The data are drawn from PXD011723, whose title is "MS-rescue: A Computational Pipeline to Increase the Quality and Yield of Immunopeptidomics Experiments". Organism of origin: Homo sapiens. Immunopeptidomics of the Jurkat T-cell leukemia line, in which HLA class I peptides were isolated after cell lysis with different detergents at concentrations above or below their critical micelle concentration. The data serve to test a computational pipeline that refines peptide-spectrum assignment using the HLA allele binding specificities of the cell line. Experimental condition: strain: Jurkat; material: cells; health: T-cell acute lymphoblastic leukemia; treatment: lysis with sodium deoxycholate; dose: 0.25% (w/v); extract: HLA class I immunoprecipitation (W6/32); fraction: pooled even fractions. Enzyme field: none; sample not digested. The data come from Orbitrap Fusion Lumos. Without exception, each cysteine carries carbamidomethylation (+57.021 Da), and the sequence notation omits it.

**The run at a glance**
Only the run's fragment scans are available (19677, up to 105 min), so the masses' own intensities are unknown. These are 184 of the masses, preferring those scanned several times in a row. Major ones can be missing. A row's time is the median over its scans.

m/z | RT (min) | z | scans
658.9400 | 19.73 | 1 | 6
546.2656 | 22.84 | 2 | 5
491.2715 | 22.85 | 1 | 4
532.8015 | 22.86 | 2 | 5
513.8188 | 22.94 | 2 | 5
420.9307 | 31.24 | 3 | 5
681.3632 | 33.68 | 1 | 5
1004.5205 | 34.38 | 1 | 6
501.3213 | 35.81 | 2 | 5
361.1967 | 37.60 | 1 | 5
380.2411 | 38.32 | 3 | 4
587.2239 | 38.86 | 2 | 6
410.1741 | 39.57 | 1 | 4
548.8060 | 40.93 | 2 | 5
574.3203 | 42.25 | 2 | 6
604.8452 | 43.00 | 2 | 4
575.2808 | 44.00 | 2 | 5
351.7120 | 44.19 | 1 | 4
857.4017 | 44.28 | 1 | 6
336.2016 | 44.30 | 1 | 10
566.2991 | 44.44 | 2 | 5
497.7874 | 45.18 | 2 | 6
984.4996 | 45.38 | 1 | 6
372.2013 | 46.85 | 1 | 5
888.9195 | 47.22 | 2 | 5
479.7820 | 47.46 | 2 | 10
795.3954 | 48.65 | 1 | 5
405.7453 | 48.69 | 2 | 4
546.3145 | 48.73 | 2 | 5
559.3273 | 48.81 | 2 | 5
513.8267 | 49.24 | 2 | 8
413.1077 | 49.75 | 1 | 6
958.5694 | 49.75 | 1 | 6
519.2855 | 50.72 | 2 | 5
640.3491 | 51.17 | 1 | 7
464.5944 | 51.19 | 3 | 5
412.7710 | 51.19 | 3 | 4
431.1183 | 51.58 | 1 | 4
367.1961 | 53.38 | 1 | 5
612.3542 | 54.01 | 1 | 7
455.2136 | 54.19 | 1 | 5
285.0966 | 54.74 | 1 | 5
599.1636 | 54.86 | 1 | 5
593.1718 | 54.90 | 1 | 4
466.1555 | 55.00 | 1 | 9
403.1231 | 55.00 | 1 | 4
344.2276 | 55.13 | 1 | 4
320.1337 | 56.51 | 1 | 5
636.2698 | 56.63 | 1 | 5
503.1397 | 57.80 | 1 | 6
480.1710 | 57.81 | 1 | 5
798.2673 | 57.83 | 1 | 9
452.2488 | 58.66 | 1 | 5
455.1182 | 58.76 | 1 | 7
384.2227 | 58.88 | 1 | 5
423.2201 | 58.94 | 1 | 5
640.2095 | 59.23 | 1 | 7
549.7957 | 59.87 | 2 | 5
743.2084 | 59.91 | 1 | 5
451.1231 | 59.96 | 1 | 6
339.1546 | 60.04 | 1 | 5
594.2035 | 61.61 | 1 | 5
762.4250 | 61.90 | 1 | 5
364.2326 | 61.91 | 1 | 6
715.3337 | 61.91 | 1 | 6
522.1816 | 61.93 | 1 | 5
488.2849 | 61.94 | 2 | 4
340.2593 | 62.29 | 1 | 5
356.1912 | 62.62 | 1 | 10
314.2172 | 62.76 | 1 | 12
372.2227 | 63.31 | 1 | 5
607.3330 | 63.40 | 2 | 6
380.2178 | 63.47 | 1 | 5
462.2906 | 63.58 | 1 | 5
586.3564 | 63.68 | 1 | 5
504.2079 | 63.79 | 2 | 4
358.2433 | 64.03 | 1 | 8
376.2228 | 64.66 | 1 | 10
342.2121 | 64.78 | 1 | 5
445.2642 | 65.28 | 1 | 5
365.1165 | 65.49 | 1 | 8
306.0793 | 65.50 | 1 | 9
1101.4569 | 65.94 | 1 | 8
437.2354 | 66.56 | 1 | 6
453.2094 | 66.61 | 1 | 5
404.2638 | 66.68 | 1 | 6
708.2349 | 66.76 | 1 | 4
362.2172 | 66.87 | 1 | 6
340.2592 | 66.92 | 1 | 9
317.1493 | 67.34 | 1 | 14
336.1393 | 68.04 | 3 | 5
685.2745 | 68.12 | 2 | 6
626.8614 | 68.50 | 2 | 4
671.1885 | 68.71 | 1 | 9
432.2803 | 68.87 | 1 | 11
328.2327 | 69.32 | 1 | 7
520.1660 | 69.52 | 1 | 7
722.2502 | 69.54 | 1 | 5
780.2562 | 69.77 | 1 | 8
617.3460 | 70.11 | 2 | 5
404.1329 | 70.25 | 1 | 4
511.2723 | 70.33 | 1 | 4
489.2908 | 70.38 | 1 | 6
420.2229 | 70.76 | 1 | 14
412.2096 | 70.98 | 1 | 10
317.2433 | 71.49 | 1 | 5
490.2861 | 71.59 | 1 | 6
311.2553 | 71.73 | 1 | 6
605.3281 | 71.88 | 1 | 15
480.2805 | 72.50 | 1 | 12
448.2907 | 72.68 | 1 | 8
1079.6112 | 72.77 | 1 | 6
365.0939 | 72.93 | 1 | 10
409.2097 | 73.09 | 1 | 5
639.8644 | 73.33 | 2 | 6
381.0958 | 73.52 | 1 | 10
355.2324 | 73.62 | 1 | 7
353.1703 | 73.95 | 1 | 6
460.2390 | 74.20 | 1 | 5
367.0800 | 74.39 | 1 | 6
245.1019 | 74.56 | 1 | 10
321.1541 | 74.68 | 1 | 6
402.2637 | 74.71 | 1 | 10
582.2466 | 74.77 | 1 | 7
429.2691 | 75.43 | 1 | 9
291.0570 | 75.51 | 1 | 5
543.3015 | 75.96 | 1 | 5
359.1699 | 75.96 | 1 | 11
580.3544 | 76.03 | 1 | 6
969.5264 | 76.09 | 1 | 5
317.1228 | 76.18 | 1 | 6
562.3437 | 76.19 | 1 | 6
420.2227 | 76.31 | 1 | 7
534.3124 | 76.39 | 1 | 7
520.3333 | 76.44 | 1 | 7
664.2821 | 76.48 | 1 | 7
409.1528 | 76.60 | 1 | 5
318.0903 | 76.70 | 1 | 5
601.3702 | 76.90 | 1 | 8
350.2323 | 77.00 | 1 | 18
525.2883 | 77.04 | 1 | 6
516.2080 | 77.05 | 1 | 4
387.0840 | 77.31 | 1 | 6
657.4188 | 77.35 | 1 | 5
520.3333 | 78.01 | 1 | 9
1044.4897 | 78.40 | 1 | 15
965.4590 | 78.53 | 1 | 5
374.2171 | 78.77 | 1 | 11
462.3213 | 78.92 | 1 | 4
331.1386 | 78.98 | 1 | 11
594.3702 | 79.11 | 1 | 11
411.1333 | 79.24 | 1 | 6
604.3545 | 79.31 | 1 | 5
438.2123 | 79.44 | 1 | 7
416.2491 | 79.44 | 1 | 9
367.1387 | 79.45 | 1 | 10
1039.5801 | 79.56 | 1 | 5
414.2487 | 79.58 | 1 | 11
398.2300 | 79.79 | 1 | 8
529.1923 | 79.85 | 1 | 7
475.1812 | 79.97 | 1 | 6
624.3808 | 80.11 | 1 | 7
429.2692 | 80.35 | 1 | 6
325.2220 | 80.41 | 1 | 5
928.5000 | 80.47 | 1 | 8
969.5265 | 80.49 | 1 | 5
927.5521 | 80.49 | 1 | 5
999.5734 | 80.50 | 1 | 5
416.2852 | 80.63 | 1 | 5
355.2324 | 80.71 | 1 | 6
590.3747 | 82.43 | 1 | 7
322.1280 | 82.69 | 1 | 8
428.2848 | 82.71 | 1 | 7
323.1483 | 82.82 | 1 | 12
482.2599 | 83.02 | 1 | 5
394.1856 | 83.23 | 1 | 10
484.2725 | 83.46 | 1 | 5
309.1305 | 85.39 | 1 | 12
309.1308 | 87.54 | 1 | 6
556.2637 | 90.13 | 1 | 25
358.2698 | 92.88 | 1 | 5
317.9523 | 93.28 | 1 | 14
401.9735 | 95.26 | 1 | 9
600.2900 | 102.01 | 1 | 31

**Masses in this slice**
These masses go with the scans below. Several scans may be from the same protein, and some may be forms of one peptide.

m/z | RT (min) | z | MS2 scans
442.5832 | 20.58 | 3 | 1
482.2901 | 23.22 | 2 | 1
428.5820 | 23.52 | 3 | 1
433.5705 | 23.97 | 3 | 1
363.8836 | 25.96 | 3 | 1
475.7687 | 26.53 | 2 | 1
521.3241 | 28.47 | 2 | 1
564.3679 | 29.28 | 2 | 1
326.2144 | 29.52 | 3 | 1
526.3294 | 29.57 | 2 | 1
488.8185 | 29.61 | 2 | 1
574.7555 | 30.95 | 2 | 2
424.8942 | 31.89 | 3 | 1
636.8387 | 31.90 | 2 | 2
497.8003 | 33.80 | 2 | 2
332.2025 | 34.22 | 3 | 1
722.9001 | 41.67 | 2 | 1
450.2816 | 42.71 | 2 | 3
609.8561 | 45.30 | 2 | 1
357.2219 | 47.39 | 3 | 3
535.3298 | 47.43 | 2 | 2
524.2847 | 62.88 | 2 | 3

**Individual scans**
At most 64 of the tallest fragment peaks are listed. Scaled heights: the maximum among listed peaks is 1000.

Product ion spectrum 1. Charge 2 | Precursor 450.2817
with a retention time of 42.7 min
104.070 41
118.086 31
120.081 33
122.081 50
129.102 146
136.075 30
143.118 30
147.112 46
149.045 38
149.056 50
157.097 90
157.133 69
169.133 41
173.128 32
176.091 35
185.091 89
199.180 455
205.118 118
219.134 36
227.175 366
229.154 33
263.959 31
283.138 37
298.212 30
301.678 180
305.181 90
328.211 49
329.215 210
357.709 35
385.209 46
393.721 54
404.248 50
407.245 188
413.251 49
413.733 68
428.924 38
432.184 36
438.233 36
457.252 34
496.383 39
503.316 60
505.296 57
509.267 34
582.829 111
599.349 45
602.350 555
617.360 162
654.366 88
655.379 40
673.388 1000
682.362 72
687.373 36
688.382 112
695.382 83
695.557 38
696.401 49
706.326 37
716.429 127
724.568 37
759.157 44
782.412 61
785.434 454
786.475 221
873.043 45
Leading candidate: ILAPTVSAK (near certain, 99%)
From: Probable ATP-dependent RNA helicase DDX46 (DDX46, Q7L014)
Identified fragments: y1-H2O at 129.10, y1 at 147.11, a2 at 199.18, b2 at 227.18, b3 at 298.21, y6²⁺ at 301.68, y3 at 305.18, int. PTVS at 385.21, y4 at 404.25, y5 at 505.30, y6 at 602.35, y7-H2O at 655.38, y7 at 673.39, y8 at 786.48

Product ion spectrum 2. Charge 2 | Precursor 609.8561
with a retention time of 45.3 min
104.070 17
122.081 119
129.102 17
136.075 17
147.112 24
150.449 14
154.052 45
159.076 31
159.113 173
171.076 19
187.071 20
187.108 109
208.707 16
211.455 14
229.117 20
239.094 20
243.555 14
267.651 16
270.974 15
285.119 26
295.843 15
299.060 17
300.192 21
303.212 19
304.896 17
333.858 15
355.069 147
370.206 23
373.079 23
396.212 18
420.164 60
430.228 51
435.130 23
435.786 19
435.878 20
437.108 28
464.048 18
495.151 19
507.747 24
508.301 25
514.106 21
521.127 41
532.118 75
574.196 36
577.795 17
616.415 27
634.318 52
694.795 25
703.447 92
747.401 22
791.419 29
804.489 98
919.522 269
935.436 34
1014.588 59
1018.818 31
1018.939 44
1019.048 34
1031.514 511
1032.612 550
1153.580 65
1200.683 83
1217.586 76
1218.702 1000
Leading candidate: SVIDTSTIVRK (near certain, 99%)
From: Striatin (STRN, O43815)
Identified fragments: y1-H2O at 129.10, y1 at 147.11, a2 at 159.11, b2 at 187.11, b3 at 300.19, y2 at 303.21, y5 at 616.42, y6 at 703.45, y7 at 804.49, y8 at 919.52, y9-H2O at 1014.59, y9 at 1032.61, p at 1218.70

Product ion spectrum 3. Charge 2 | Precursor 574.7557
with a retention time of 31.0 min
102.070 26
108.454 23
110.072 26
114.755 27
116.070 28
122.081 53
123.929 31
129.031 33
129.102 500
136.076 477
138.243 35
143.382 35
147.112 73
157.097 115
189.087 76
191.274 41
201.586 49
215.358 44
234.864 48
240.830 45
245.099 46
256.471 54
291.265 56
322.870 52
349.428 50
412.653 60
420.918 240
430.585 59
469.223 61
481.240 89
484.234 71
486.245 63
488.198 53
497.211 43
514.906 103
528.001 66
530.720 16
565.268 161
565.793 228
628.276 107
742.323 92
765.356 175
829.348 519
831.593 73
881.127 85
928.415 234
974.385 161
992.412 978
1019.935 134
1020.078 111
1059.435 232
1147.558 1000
Leading candidate: GVYSNM[Oxidation]GNYK (near certain, 99%)
From: Dipeptidyl peptidase 3 (DPP3, Q9NY33)
Identified fragments: a2 at 129.10, Imm-Y at 136.08, y1 at 147.11, b2 at 157.10, y4 at 481.24, y8-NH3²⁺ at 488.20, y5 at 628.28, y6 at 742.32, y7-CH4SO at 765.36, y7 at 829.35, y8-CH4SO at 928.42, y8 at 992.41

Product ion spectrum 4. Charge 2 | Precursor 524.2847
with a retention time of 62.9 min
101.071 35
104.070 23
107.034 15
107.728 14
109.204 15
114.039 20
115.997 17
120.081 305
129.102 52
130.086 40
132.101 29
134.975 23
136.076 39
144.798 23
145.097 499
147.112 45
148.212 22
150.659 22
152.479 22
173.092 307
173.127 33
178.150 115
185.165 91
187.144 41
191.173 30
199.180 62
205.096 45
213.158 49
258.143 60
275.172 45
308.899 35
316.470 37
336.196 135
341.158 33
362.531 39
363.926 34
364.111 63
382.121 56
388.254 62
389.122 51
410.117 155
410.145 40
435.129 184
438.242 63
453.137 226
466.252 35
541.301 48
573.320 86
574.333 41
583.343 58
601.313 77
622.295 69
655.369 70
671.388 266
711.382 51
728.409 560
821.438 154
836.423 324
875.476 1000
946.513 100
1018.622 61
Leading candidate: TAFGPWIQK (near certain, 99%)
From: Very long chain fatty acid elongase 4 (ELOVL4, Q9GZR5)
Identified fragments: Imm-Q at 101.07, Imm-F at 120.08, y1-H2O at 129.10, y1-NH3 at 130.09, a2 at 145.10, y1 at 147.11, b2 at 173.09, int. FG at 205.10, y2-NH3 at 258.14, y2 at 275.17, y5²⁺ at 336.20, int. GPW at 341.16, y3 at 388.25, y7²⁺ at 438.24, y4 at 574.33, y5 at 671.39, y6-NH3 at 711.38, y6 at 728.41, y7 at 875.48, y8 at 946.51

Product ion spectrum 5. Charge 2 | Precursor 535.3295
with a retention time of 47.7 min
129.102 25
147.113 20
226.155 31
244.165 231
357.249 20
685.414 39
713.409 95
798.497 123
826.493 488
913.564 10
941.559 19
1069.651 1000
Leading candidate: GVFRGPVLPK (very likely, 90%)
From: DNA dC->dU-editing enzyme APOBEC-3D (APOBEC3D, Q96AK3)
Identified fragments: a2 at 129.10, y1 at 147.11, y2-H2O at 226.16, y2 at 244.17, y3 at 357.25, a7 at 685.41, b7 at 713.41, a8 at 798.50, b8 at 826.49, y8 at 913.56, p at 1069.65

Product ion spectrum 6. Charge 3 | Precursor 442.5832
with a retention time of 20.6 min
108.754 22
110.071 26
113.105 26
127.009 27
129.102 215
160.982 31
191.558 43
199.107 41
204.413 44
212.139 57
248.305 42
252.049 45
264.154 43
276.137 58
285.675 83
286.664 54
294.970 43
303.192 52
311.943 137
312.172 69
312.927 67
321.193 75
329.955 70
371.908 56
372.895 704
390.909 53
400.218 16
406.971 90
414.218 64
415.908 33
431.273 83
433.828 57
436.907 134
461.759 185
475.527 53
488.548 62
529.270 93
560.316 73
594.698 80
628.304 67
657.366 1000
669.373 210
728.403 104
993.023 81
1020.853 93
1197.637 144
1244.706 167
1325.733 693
Leading candidate: KM[Oxidation]KPPAPEQRK (near certain, 99%)
From: Nuclear protein MDM1 (MDM1, Q8TC05)
Identified fragments: y1-H2O at 129.10, b2-CH4SO at 212.14, b2 at 276.14, y3 at 431.27, p-NH3³⁺ at 436.91, y8²⁺ at 461.76, y4 at 560.32, y5 at 657.37, b6 at 669.37, y6 at 728.40, y10 at 1197.64, p at 1325.73

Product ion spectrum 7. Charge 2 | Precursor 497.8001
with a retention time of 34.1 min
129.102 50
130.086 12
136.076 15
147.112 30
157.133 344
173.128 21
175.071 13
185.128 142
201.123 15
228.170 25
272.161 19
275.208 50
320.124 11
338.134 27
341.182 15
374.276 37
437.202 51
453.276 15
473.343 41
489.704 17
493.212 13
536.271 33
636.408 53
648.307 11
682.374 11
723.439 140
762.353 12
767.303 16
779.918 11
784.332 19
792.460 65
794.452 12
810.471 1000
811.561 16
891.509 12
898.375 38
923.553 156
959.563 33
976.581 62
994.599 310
Leading candidate: ALSSYVVKK (near certain, 99%)
From: E3 ubiquitin-protein ligase HERC2 (HERC2, O95714)
Identified fragments: y1-H2O at 129.10, y1-NH3 at 130.09, Imm-Y at 136.08, y1 at 147.11, a2 at 157.13, int. LS-CO at 173.13, int. SS at 175.07, b2 at 185.13, int. LS at 201.12, int. VK at 228.17, b3 at 272.16, y2 at 275.21, int. SSY-H2O at 320.12, int. SSY at 338.13, b4-H2O at 341.18, y3 at 374.28, int. SSYV at 437.20, y8-H2O²⁺ at 453.28, y4 at 473.34, y5 at 636.41, y6 at 723.44, y7-H2O at 792.46, y7 at 810.47, y8 at 923.55, p at 994.60

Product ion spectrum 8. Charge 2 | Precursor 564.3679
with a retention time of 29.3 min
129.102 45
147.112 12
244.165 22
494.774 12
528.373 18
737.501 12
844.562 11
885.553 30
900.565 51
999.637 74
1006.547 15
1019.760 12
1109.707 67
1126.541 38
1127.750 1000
Leading candidate: KVYKLVIHK (very likely, 90%)
From: GATOR1 complex protein DEPDC5 (DEPDC5, O75140)
Identified fragments: y1-H2O at 129.10, y1 at 147.11, y6 at 737.50, b7 at 844.56, y7 at 900.57, y8 at 999.64

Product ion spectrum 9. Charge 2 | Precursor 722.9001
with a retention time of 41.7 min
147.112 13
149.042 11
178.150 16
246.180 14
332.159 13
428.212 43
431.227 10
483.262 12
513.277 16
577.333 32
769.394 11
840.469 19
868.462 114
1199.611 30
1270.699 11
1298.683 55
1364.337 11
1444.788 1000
Leading candidate: RLQDQQVPYAVK (near certain, 99%)
From: Chitinase-3-like protein 2 (CHI3L2, Q15782)
Identified fragments: y1 at 147.11, y2 at 246.18, int. PYA at 332.16, int. VPYA at 431.23, b8²⁺ at 483.26, b4 at 513.28, y5 at 577.33, b6 at 769.39, a7 at 840.47, b7 at 868.46, b10 at 1199.61, b11 at 1298.68, p at 1444.79

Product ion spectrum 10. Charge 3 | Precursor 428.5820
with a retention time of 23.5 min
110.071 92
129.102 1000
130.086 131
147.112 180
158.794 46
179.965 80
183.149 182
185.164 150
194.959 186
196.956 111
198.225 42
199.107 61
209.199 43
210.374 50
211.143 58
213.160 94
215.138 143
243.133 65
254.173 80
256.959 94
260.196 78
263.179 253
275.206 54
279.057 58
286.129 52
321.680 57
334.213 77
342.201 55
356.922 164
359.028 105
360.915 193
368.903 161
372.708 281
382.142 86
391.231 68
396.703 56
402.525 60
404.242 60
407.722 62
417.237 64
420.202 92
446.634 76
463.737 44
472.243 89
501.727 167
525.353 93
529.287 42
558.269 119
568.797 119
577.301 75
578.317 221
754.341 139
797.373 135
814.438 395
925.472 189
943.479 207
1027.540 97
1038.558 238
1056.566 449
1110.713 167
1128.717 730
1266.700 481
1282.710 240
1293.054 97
Leading candidate: KVLESSDHKLK (near certain, 99%)
From: C2 domain-containing protein 3 (C2CD3, Q4AC94)
Identified fragments: Imm-H at 110.07, y1-H2O at 129.10, y1-NH3 at 130.09, y1 at 147.11, b2-NH3 at 211.14, y2 at 260.20, y4²⁺ at 263.18, int. VLE at 342.20, y7²⁺ at 407.72, y8²⁺ at 472.24, y4 at 525.35, y10²⁺ at 578.32, y7 at 814.44, y8-H2O at 925.47, y8 at 943.48, y9-H2O at 1038.56, y9 at 1056.57

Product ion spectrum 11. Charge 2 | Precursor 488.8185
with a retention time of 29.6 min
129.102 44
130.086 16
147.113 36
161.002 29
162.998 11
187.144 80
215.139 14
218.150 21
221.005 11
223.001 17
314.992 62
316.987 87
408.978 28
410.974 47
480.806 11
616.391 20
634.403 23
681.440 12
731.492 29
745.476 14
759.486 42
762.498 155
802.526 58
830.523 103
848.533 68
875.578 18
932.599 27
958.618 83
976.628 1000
Leading candidate: TIKRFLAK (near certain, 99%)
From: Ribosomal protein eL39-like 2 (RPL39L, Q96EH5)
Identified fragments: y1-H2O at 129.10, y1-NH3 at 130.09, y1 at 147.11, a2 at 187.14, b2 at 215.14, y2 at 218.15, y5 at 634.40, a6 at 731.49, y6-NH3 at 745.48, b6 at 759.49, y6 at 762.50, a7 at 802.53, b7 at 830.52, y7 at 875.58, p at 976.63

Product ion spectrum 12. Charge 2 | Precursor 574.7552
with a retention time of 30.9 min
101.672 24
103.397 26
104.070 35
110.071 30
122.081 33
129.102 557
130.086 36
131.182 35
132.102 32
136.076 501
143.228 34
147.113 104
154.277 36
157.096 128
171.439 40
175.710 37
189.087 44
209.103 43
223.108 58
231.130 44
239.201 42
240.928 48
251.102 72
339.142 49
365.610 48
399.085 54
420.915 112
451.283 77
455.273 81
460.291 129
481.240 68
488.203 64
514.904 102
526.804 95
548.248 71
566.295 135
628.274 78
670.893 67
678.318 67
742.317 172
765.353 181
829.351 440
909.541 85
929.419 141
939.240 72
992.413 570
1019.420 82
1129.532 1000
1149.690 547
Same precursor as scan 3 and at about the same time. Shared peaks include that scan's b2, y1, y4, y5, y6, y7 and y8.
Leading candidate: GVYSNM[Oxidation]GNYK (near certain, 99%)
From: Dipeptidyl peptidase 3 (DPP3, Q9NY33)
Identified fragments: a2 at 129.10, y1-NH3 at 130.09, Imm-Y at 136.08, y1 at 147.11, b2 at 157.10, int. YS-CO at 223.11, int. YS at 251.10, y4 at 481.24, y5 at 628.27, y6-CH4SO at 678.32, y6 at 742.32, y7-CH4SO at 765.35, y7 at 829.35, y8 at 992.41

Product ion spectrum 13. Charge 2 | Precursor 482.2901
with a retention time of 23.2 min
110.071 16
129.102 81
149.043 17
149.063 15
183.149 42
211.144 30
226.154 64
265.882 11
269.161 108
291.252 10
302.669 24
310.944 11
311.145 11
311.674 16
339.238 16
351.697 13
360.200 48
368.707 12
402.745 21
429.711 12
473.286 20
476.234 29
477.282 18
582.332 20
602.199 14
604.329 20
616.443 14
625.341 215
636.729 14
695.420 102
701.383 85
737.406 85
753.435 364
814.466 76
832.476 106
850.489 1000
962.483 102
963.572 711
Leading candidate: LPKGGNKHL (near certain, 99%)
From: Rotatin (RTTN, Q86VV8)
Identified fragments: Imm-H at 110.07, a2 at 183.15, b2 at 211.14, int. PK at 226.15, y2 at 269.16, b3 at 339.24, y7-NH3²⁺ at 368.71, p-H2O²⁺ at 473.29, int. PKGGNK at 582.33, y6 at 625.34, b7 at 695.42, y7 at 753.44, b8-H2O at 814.47, b8 at 832.48, y8 at 850.49, p at 963.57

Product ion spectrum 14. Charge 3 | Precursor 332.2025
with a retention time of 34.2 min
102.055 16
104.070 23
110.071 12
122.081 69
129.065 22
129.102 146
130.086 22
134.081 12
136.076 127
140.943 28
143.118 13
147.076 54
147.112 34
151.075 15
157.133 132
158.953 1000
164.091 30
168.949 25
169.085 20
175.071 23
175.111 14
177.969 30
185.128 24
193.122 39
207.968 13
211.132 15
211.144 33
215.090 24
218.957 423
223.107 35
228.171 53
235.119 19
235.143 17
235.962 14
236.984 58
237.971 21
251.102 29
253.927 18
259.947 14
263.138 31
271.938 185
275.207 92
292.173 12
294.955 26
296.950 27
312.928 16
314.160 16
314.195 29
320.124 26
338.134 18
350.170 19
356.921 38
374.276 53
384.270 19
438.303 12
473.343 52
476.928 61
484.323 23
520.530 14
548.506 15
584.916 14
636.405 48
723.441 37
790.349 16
The same neutral mass as scan 7, at another charge and at about the same time. The peaks in common include scan 7's b2, y1, y2, y3, y4, y5 and y6.
Leading candidate: ALSSYVVKK (near certain, 99%)
From: E3 ubiquitin-protein ligase HERC2 (HERC2, O95714)
Identified fragments: y1-H2O at 129.10, y1-NH3 at 130.09, Imm-Y at 136.08, y1 at 147.11, a2 at 157.13, b2 at 185.13, y2 at 275.21, y3 at 374.28, y4 at 473.34, y5 at 636.41, y6 at 723.44

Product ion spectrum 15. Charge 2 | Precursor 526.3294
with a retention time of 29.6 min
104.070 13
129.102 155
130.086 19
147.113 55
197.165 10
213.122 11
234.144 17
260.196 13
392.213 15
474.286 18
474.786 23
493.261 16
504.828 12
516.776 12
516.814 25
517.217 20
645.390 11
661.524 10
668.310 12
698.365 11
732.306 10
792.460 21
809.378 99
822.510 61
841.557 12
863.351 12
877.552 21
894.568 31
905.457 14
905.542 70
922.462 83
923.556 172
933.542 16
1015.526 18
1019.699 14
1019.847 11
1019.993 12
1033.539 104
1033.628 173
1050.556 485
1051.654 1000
Leading candidate: KTSKSIFLK (very likely, 90%)
From: Breast cancer type 2 susceptibility protein (BRCA2, P51587)
Identified fragments: y1-H2O at 129.10, y1-NH3 at 130.09, y1 at 147.11, b2-NH3 at 213.12, y2 at 260.20, b6 at 645.39, b7 at 792.46, y7 at 822.51, a8 at 877.55, b8 at 905.54, y8 at 923.56, p at 1051.65

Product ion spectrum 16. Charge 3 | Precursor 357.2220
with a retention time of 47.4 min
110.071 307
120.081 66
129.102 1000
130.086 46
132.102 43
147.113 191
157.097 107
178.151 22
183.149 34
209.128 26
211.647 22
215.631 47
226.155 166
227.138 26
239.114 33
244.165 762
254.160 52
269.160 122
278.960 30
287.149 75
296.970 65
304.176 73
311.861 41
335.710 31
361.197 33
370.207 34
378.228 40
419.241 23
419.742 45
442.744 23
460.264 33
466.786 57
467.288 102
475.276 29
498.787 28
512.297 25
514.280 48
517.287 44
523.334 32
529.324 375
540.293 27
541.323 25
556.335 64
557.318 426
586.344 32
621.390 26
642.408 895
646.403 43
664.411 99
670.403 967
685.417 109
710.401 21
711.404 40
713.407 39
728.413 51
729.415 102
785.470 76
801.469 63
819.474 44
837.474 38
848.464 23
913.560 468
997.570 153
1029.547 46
The same neutral mass as scan 5, at another charge and at about the same time. Recurring here: that scan's b7, y1, y2 and y8.
Leading candidate: GVFRGPVLPK (near certain, 99%)
From: DNA dC->dU-editing enzyme APOBEC-3D (APOBEC3D, Q96AK3)
Identified fragments: Imm-F at 120.08, a2 at 129.10, y1-NH3 at 130.09, y1 at 147.11, b2 at 157.10, y2-H2O at 226.16, y2-NH3 at 227.14, y2 at 244.17, int. FRG at 361.20, b4 at 460.26, b5 at 517.29, a7 at 685.42, b7 at 713.41, y8 at 913.56

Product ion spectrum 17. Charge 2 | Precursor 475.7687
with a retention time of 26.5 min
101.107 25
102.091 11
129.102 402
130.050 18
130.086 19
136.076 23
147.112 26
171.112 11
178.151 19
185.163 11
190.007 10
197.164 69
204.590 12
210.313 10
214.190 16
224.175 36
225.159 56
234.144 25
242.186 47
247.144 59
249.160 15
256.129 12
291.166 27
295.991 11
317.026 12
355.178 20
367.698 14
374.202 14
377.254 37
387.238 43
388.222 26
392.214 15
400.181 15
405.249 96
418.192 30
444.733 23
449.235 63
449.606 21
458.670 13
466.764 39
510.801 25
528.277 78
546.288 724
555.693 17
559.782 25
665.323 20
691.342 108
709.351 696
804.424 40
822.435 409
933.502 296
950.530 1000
Leading candidate: KLYPGTGSK (near certain, 99%)
From: Atos homolog protein A (ATOSA, Q32MH5)
Identified fragments: a1 at 101.11, y1-H2O at 129.10, y1-NH3 at 130.09, Imm-Y at 136.08, y1 at 147.11, a2 at 214.19, b2-H2O at 224.18, b2-NH3 at 225.16, y2 at 234.14, b2 at 242.19, int. PGT at 256.13, y3 at 291.17, y7²⁺ at 355.18, y4-H2O at 374.20, a3 at 377.25, b3-H2O at 387.24, b3-NH3 at 388.22, y4 at 392.21, int. PGTGS at 400.18, b3 at 405.25, y5 at 449.24, p-H2O²⁺ at 466.76, y6-H2O at 528.28, y6 at 546.29, y7-H2O at 691.34, y7 at 709.35, b8 at 804.42, y8 at 822.44, p at 950.53

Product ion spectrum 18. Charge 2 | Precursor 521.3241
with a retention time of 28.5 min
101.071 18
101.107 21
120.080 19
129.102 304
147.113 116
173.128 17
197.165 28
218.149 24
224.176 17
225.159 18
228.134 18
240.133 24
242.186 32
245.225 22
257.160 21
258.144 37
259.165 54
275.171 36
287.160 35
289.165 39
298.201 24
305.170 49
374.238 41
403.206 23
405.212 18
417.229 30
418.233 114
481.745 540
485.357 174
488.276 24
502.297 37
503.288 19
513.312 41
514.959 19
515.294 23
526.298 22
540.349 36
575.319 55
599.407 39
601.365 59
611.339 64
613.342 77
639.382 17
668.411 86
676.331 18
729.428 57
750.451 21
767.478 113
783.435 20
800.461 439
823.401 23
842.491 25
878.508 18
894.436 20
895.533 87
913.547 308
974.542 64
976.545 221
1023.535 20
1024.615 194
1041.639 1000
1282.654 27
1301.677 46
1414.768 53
Leading candidate: KLAQVQVQK (near certain, 99%)
From: Exosome complex component 10 (EXOSC10, Q01780)
Identified fragments: Imm-Q at 101.07, a1 at 101.11, y1-H2O at 129.10, y1 at 147.11, b2-H2O at 224.18, b2-NH3 at 225.16, b2 at 242.19, y2-H2O at 257.16, y2-NH3 at 258.14, y2 at 275.17, y3 at 374.24, y4 at 502.30, b5 at 540.35, y5 at 601.37, b6 at 668.41, y6 at 729.43, b7-NH3 at 750.45, b7 at 767.48, y7-NH3 at 783.44, y7 at 800.46, b8-NH3 at 878.51, b8 at 895.53, y8 at 913.55, p at 1041.64

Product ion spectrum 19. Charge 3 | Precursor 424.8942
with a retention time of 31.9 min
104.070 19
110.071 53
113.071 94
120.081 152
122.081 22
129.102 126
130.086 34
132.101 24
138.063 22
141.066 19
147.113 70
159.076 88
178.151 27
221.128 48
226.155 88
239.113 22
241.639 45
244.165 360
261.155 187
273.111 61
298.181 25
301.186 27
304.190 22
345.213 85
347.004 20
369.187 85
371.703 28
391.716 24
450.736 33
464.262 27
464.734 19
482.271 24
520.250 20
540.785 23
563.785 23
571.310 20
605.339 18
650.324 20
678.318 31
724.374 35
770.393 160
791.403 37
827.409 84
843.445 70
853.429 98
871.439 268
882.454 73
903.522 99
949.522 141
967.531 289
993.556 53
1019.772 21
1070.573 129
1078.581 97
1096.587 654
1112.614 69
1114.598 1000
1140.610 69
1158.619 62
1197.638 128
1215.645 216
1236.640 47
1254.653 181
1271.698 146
Leading candidate: GTFSRELHTPK (near certain, 99%)
From: Protein FAM53B (FAM53B, Q14153)
Identified fragments: Imm-H at 110.07, Imm-F at 120.08, y1-H2O at 129.10, y1-NH3 at 130.09, b2-H2O at 141.07, y1 at 147.11, b2 at 159.08, y2-H2O at 226.16, int. HT at 239.11, y4²⁺ at 241.64, y2 at 244.17, y5²⁺ at 298.18, y3 at 345.21, y4-H2O at 464.26, b8²⁺ at 464.73, y4 at 482.27, int. FSRE at 520.25, b10²⁺ at 563.79, a6 at 650.32, b6 at 678.32, b7 at 791.40, y8-H2O at 949.52, y8 at 967.53, y9-H2O at 1096.59, y9 at 1114.60, y10-H2O at 1197.64, y10 at 1215.65

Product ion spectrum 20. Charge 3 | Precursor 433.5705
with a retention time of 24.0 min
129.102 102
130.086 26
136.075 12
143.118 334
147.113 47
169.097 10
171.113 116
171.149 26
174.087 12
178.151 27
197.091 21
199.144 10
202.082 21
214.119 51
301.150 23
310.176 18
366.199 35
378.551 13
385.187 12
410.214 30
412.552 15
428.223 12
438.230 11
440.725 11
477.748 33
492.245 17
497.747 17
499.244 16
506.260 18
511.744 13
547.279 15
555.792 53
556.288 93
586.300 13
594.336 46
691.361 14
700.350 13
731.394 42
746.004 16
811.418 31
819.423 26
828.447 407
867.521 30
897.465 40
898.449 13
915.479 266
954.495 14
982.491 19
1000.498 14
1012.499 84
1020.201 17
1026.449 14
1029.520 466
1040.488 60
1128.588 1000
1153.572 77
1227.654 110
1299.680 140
Leading candidate: AVVNSPHRQYK (near certain, 99%)
From: Solute carrier family 25 member 32 (SLC25A32, Q9H2D1)
Identified fragments: y1-H2O at 129.10, y1-NH3 at 130.09, Imm-Y at 136.08, a2 at 143.12, y1 at 147.11, b2 at 171.11, int. VV-CO at 171.15, int. NS-CO at 174.09, int. VV at 199.14, int. NS at 202.08, int. VN at 214.12, int. VNS at 301.15, y2 at 310.18, y5²⁺ at 366.20, y3 at 438.23, y8-H2O²⁺ at 506.26, y9-H2O²⁺ at 555.79, y9-NH3²⁺ at 556.29, y4 at 594.34, y5 at 731.39, y6-NH3 at 811.42, y6 at 828.45, y7-H2O at 897.47, y7-NH3 at 898.45, y7 at 915.48, y8-NH3 at 1012.50, y8 at 1029.52, y9 at 1128.59, y10 at 1227.65

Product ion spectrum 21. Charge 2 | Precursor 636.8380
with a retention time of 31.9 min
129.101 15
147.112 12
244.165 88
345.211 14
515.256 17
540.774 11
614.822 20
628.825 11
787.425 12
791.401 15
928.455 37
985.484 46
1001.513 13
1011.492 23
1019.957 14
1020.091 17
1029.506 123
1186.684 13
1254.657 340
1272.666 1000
Same neutral mass as scan 19, at another charge and at about the same time. Recurring here: that scan's b7, y1, y2 and y3.
Leading candidate: GTFSRELHTPK (very likely, 90%)
From: Protein FAM53B (FAM53B, Q14153)
Identified fragments: y1-H2O at 129.10, y1 at 147.11, y2 at 244.17, y3 at 345.21, b9²⁺ at 515.26, b7 at 791.40, b8 at 928.46, a9 at 1001.51, b9-H2O at 1011.49, b9 at 1029.51, p at 1272.67

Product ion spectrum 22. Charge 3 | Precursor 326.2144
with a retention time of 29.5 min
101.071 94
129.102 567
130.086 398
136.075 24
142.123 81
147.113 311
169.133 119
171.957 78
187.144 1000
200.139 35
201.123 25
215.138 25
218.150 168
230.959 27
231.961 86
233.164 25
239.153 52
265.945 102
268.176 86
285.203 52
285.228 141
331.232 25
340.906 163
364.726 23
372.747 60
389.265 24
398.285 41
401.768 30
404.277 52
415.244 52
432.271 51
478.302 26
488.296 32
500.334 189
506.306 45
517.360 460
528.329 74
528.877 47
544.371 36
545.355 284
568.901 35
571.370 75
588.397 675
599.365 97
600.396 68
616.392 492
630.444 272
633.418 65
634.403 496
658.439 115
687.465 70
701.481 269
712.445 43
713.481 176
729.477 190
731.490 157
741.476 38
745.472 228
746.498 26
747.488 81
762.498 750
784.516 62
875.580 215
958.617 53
The same neutral mass as scan 11, at another charge and at about the same time. Shared peaks include scan 11's b2, y1, y2, y5, y6 and y7.
Leading candidate: TIKRFLAK (near certain, 99%)
From: Ribosomal protein eL39-like 2 (RPL39L, Q96EH5)
Identified fragments: y1-H2O at 129.10, y1-NH3 at 130.09, y1 at 147.11, a2 at 187.14, y2-H2O at 200.14, y2-NH3 at 201.12, b2 at 215.14, y2 at 218.15, y3 at 331.23, int. IKR at 398.29, int. KRF at 432.27, y4 at 478.30, int. RFLA at 488.30, int. IKRF at 545.36, y5 at 634.40, b6-H2O at 741.48, y6-NH3 at 745.47, y6 at 762.50, y7 at 875.58

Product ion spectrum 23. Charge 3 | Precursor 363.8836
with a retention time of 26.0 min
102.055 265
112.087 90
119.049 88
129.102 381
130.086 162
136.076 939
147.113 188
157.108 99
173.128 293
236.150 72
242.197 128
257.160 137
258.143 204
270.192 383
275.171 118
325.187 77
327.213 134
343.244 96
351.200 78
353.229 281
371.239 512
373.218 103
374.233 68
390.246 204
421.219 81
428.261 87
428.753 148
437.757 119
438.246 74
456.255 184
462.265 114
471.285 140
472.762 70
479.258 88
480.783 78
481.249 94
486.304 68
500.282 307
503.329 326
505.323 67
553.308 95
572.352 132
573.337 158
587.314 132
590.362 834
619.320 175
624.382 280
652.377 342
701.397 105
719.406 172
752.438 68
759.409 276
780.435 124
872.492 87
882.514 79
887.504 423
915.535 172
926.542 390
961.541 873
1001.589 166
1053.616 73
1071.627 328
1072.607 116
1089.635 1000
Leading candidate: RLTESLRSK (near certain, 99%)
From: BET1 homolog (BET1, O15155)
Identified fragments: Imm-E at 102.06, Imm-R-NH3 at 112.09, y1-H2O at 129.10, y1-NH3 at 130.09, y1 at 147.11, a2 at 242.20, b2 at 270.19, a3 at 343.24, y6-H2O²⁺ at 351.20, b3-H2O at 353.23, b3 at 371.24, y3-NH3 at 373.22, y3 at 390.25, b7²⁺ at 428.75, y4-NH3 at 486.30, b4 at 500.28, y4 at 503.33, y5-H2O at 572.35, y5-NH3 at 573.34, b5 at 587.31, y5 at 590.36, y6-H2O at 701.40, y6 at 719.41, p at 1089.64

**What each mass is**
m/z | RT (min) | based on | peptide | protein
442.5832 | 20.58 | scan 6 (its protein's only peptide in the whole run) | KM[Oxidation]KPPAPEQRK | MDM1 (rests on one peptide)
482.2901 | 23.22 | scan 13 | LPKGGNKHL | RTTN
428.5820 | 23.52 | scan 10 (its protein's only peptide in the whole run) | KVLESSDHKLK | C2CD3 (rests on one peptide)
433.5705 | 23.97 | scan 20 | AVVNSPHRQYK | SLC25A32
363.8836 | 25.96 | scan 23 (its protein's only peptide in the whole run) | RLTESLRSK | BET1 (rests on one peptide)
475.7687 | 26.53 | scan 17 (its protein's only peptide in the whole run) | KLYPGTGSK | ATOSA (rests on one peptide)
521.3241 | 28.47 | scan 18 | KLAQVQVQK | EXOSC10
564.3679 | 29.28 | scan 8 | KVYKLVIHK | DEPDC5
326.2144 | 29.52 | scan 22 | TIKRFLAK | RPL39L
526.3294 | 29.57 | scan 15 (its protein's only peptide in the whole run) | KTSKSIFLK | BRCA2 (rests on one peptide)
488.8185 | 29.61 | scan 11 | TIKRFLAK | RPL39L
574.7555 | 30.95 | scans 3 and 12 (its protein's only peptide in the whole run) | GVYSNM[Oxidation]GNYK | DPP3 (rests on one peptide)
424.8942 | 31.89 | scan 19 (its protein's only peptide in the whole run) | GTFSRELHTPK | FAM53B (rests on one peptide)
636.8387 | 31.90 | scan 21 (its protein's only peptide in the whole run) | GTFSRELHTPK | FAM53B (rests on one peptide)
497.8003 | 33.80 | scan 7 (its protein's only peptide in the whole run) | ALSSYVVKK | HERC2 (rests on one peptide)
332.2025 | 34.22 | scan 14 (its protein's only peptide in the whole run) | ALSSYVVKK | HERC2 (rests on one peptide)
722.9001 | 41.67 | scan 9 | RLQDQQVPYAVK | CHI3L2
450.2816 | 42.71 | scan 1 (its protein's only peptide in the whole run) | ILAPTVSAK | DDX46 (rests on one peptide)
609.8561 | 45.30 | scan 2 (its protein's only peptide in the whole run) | SVIDTSTIVRK | STRN (rests on one peptide)
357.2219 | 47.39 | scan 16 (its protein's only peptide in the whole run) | GVFRGPVLPK | APOBEC3D (rests on one peptide)
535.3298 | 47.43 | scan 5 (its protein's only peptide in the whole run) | GVFRGPVLPK | APOBEC3D (rests on one peptide)
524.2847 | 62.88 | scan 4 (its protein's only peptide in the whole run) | TAFGPWIQK | ELOVL4 (rests on one peptide)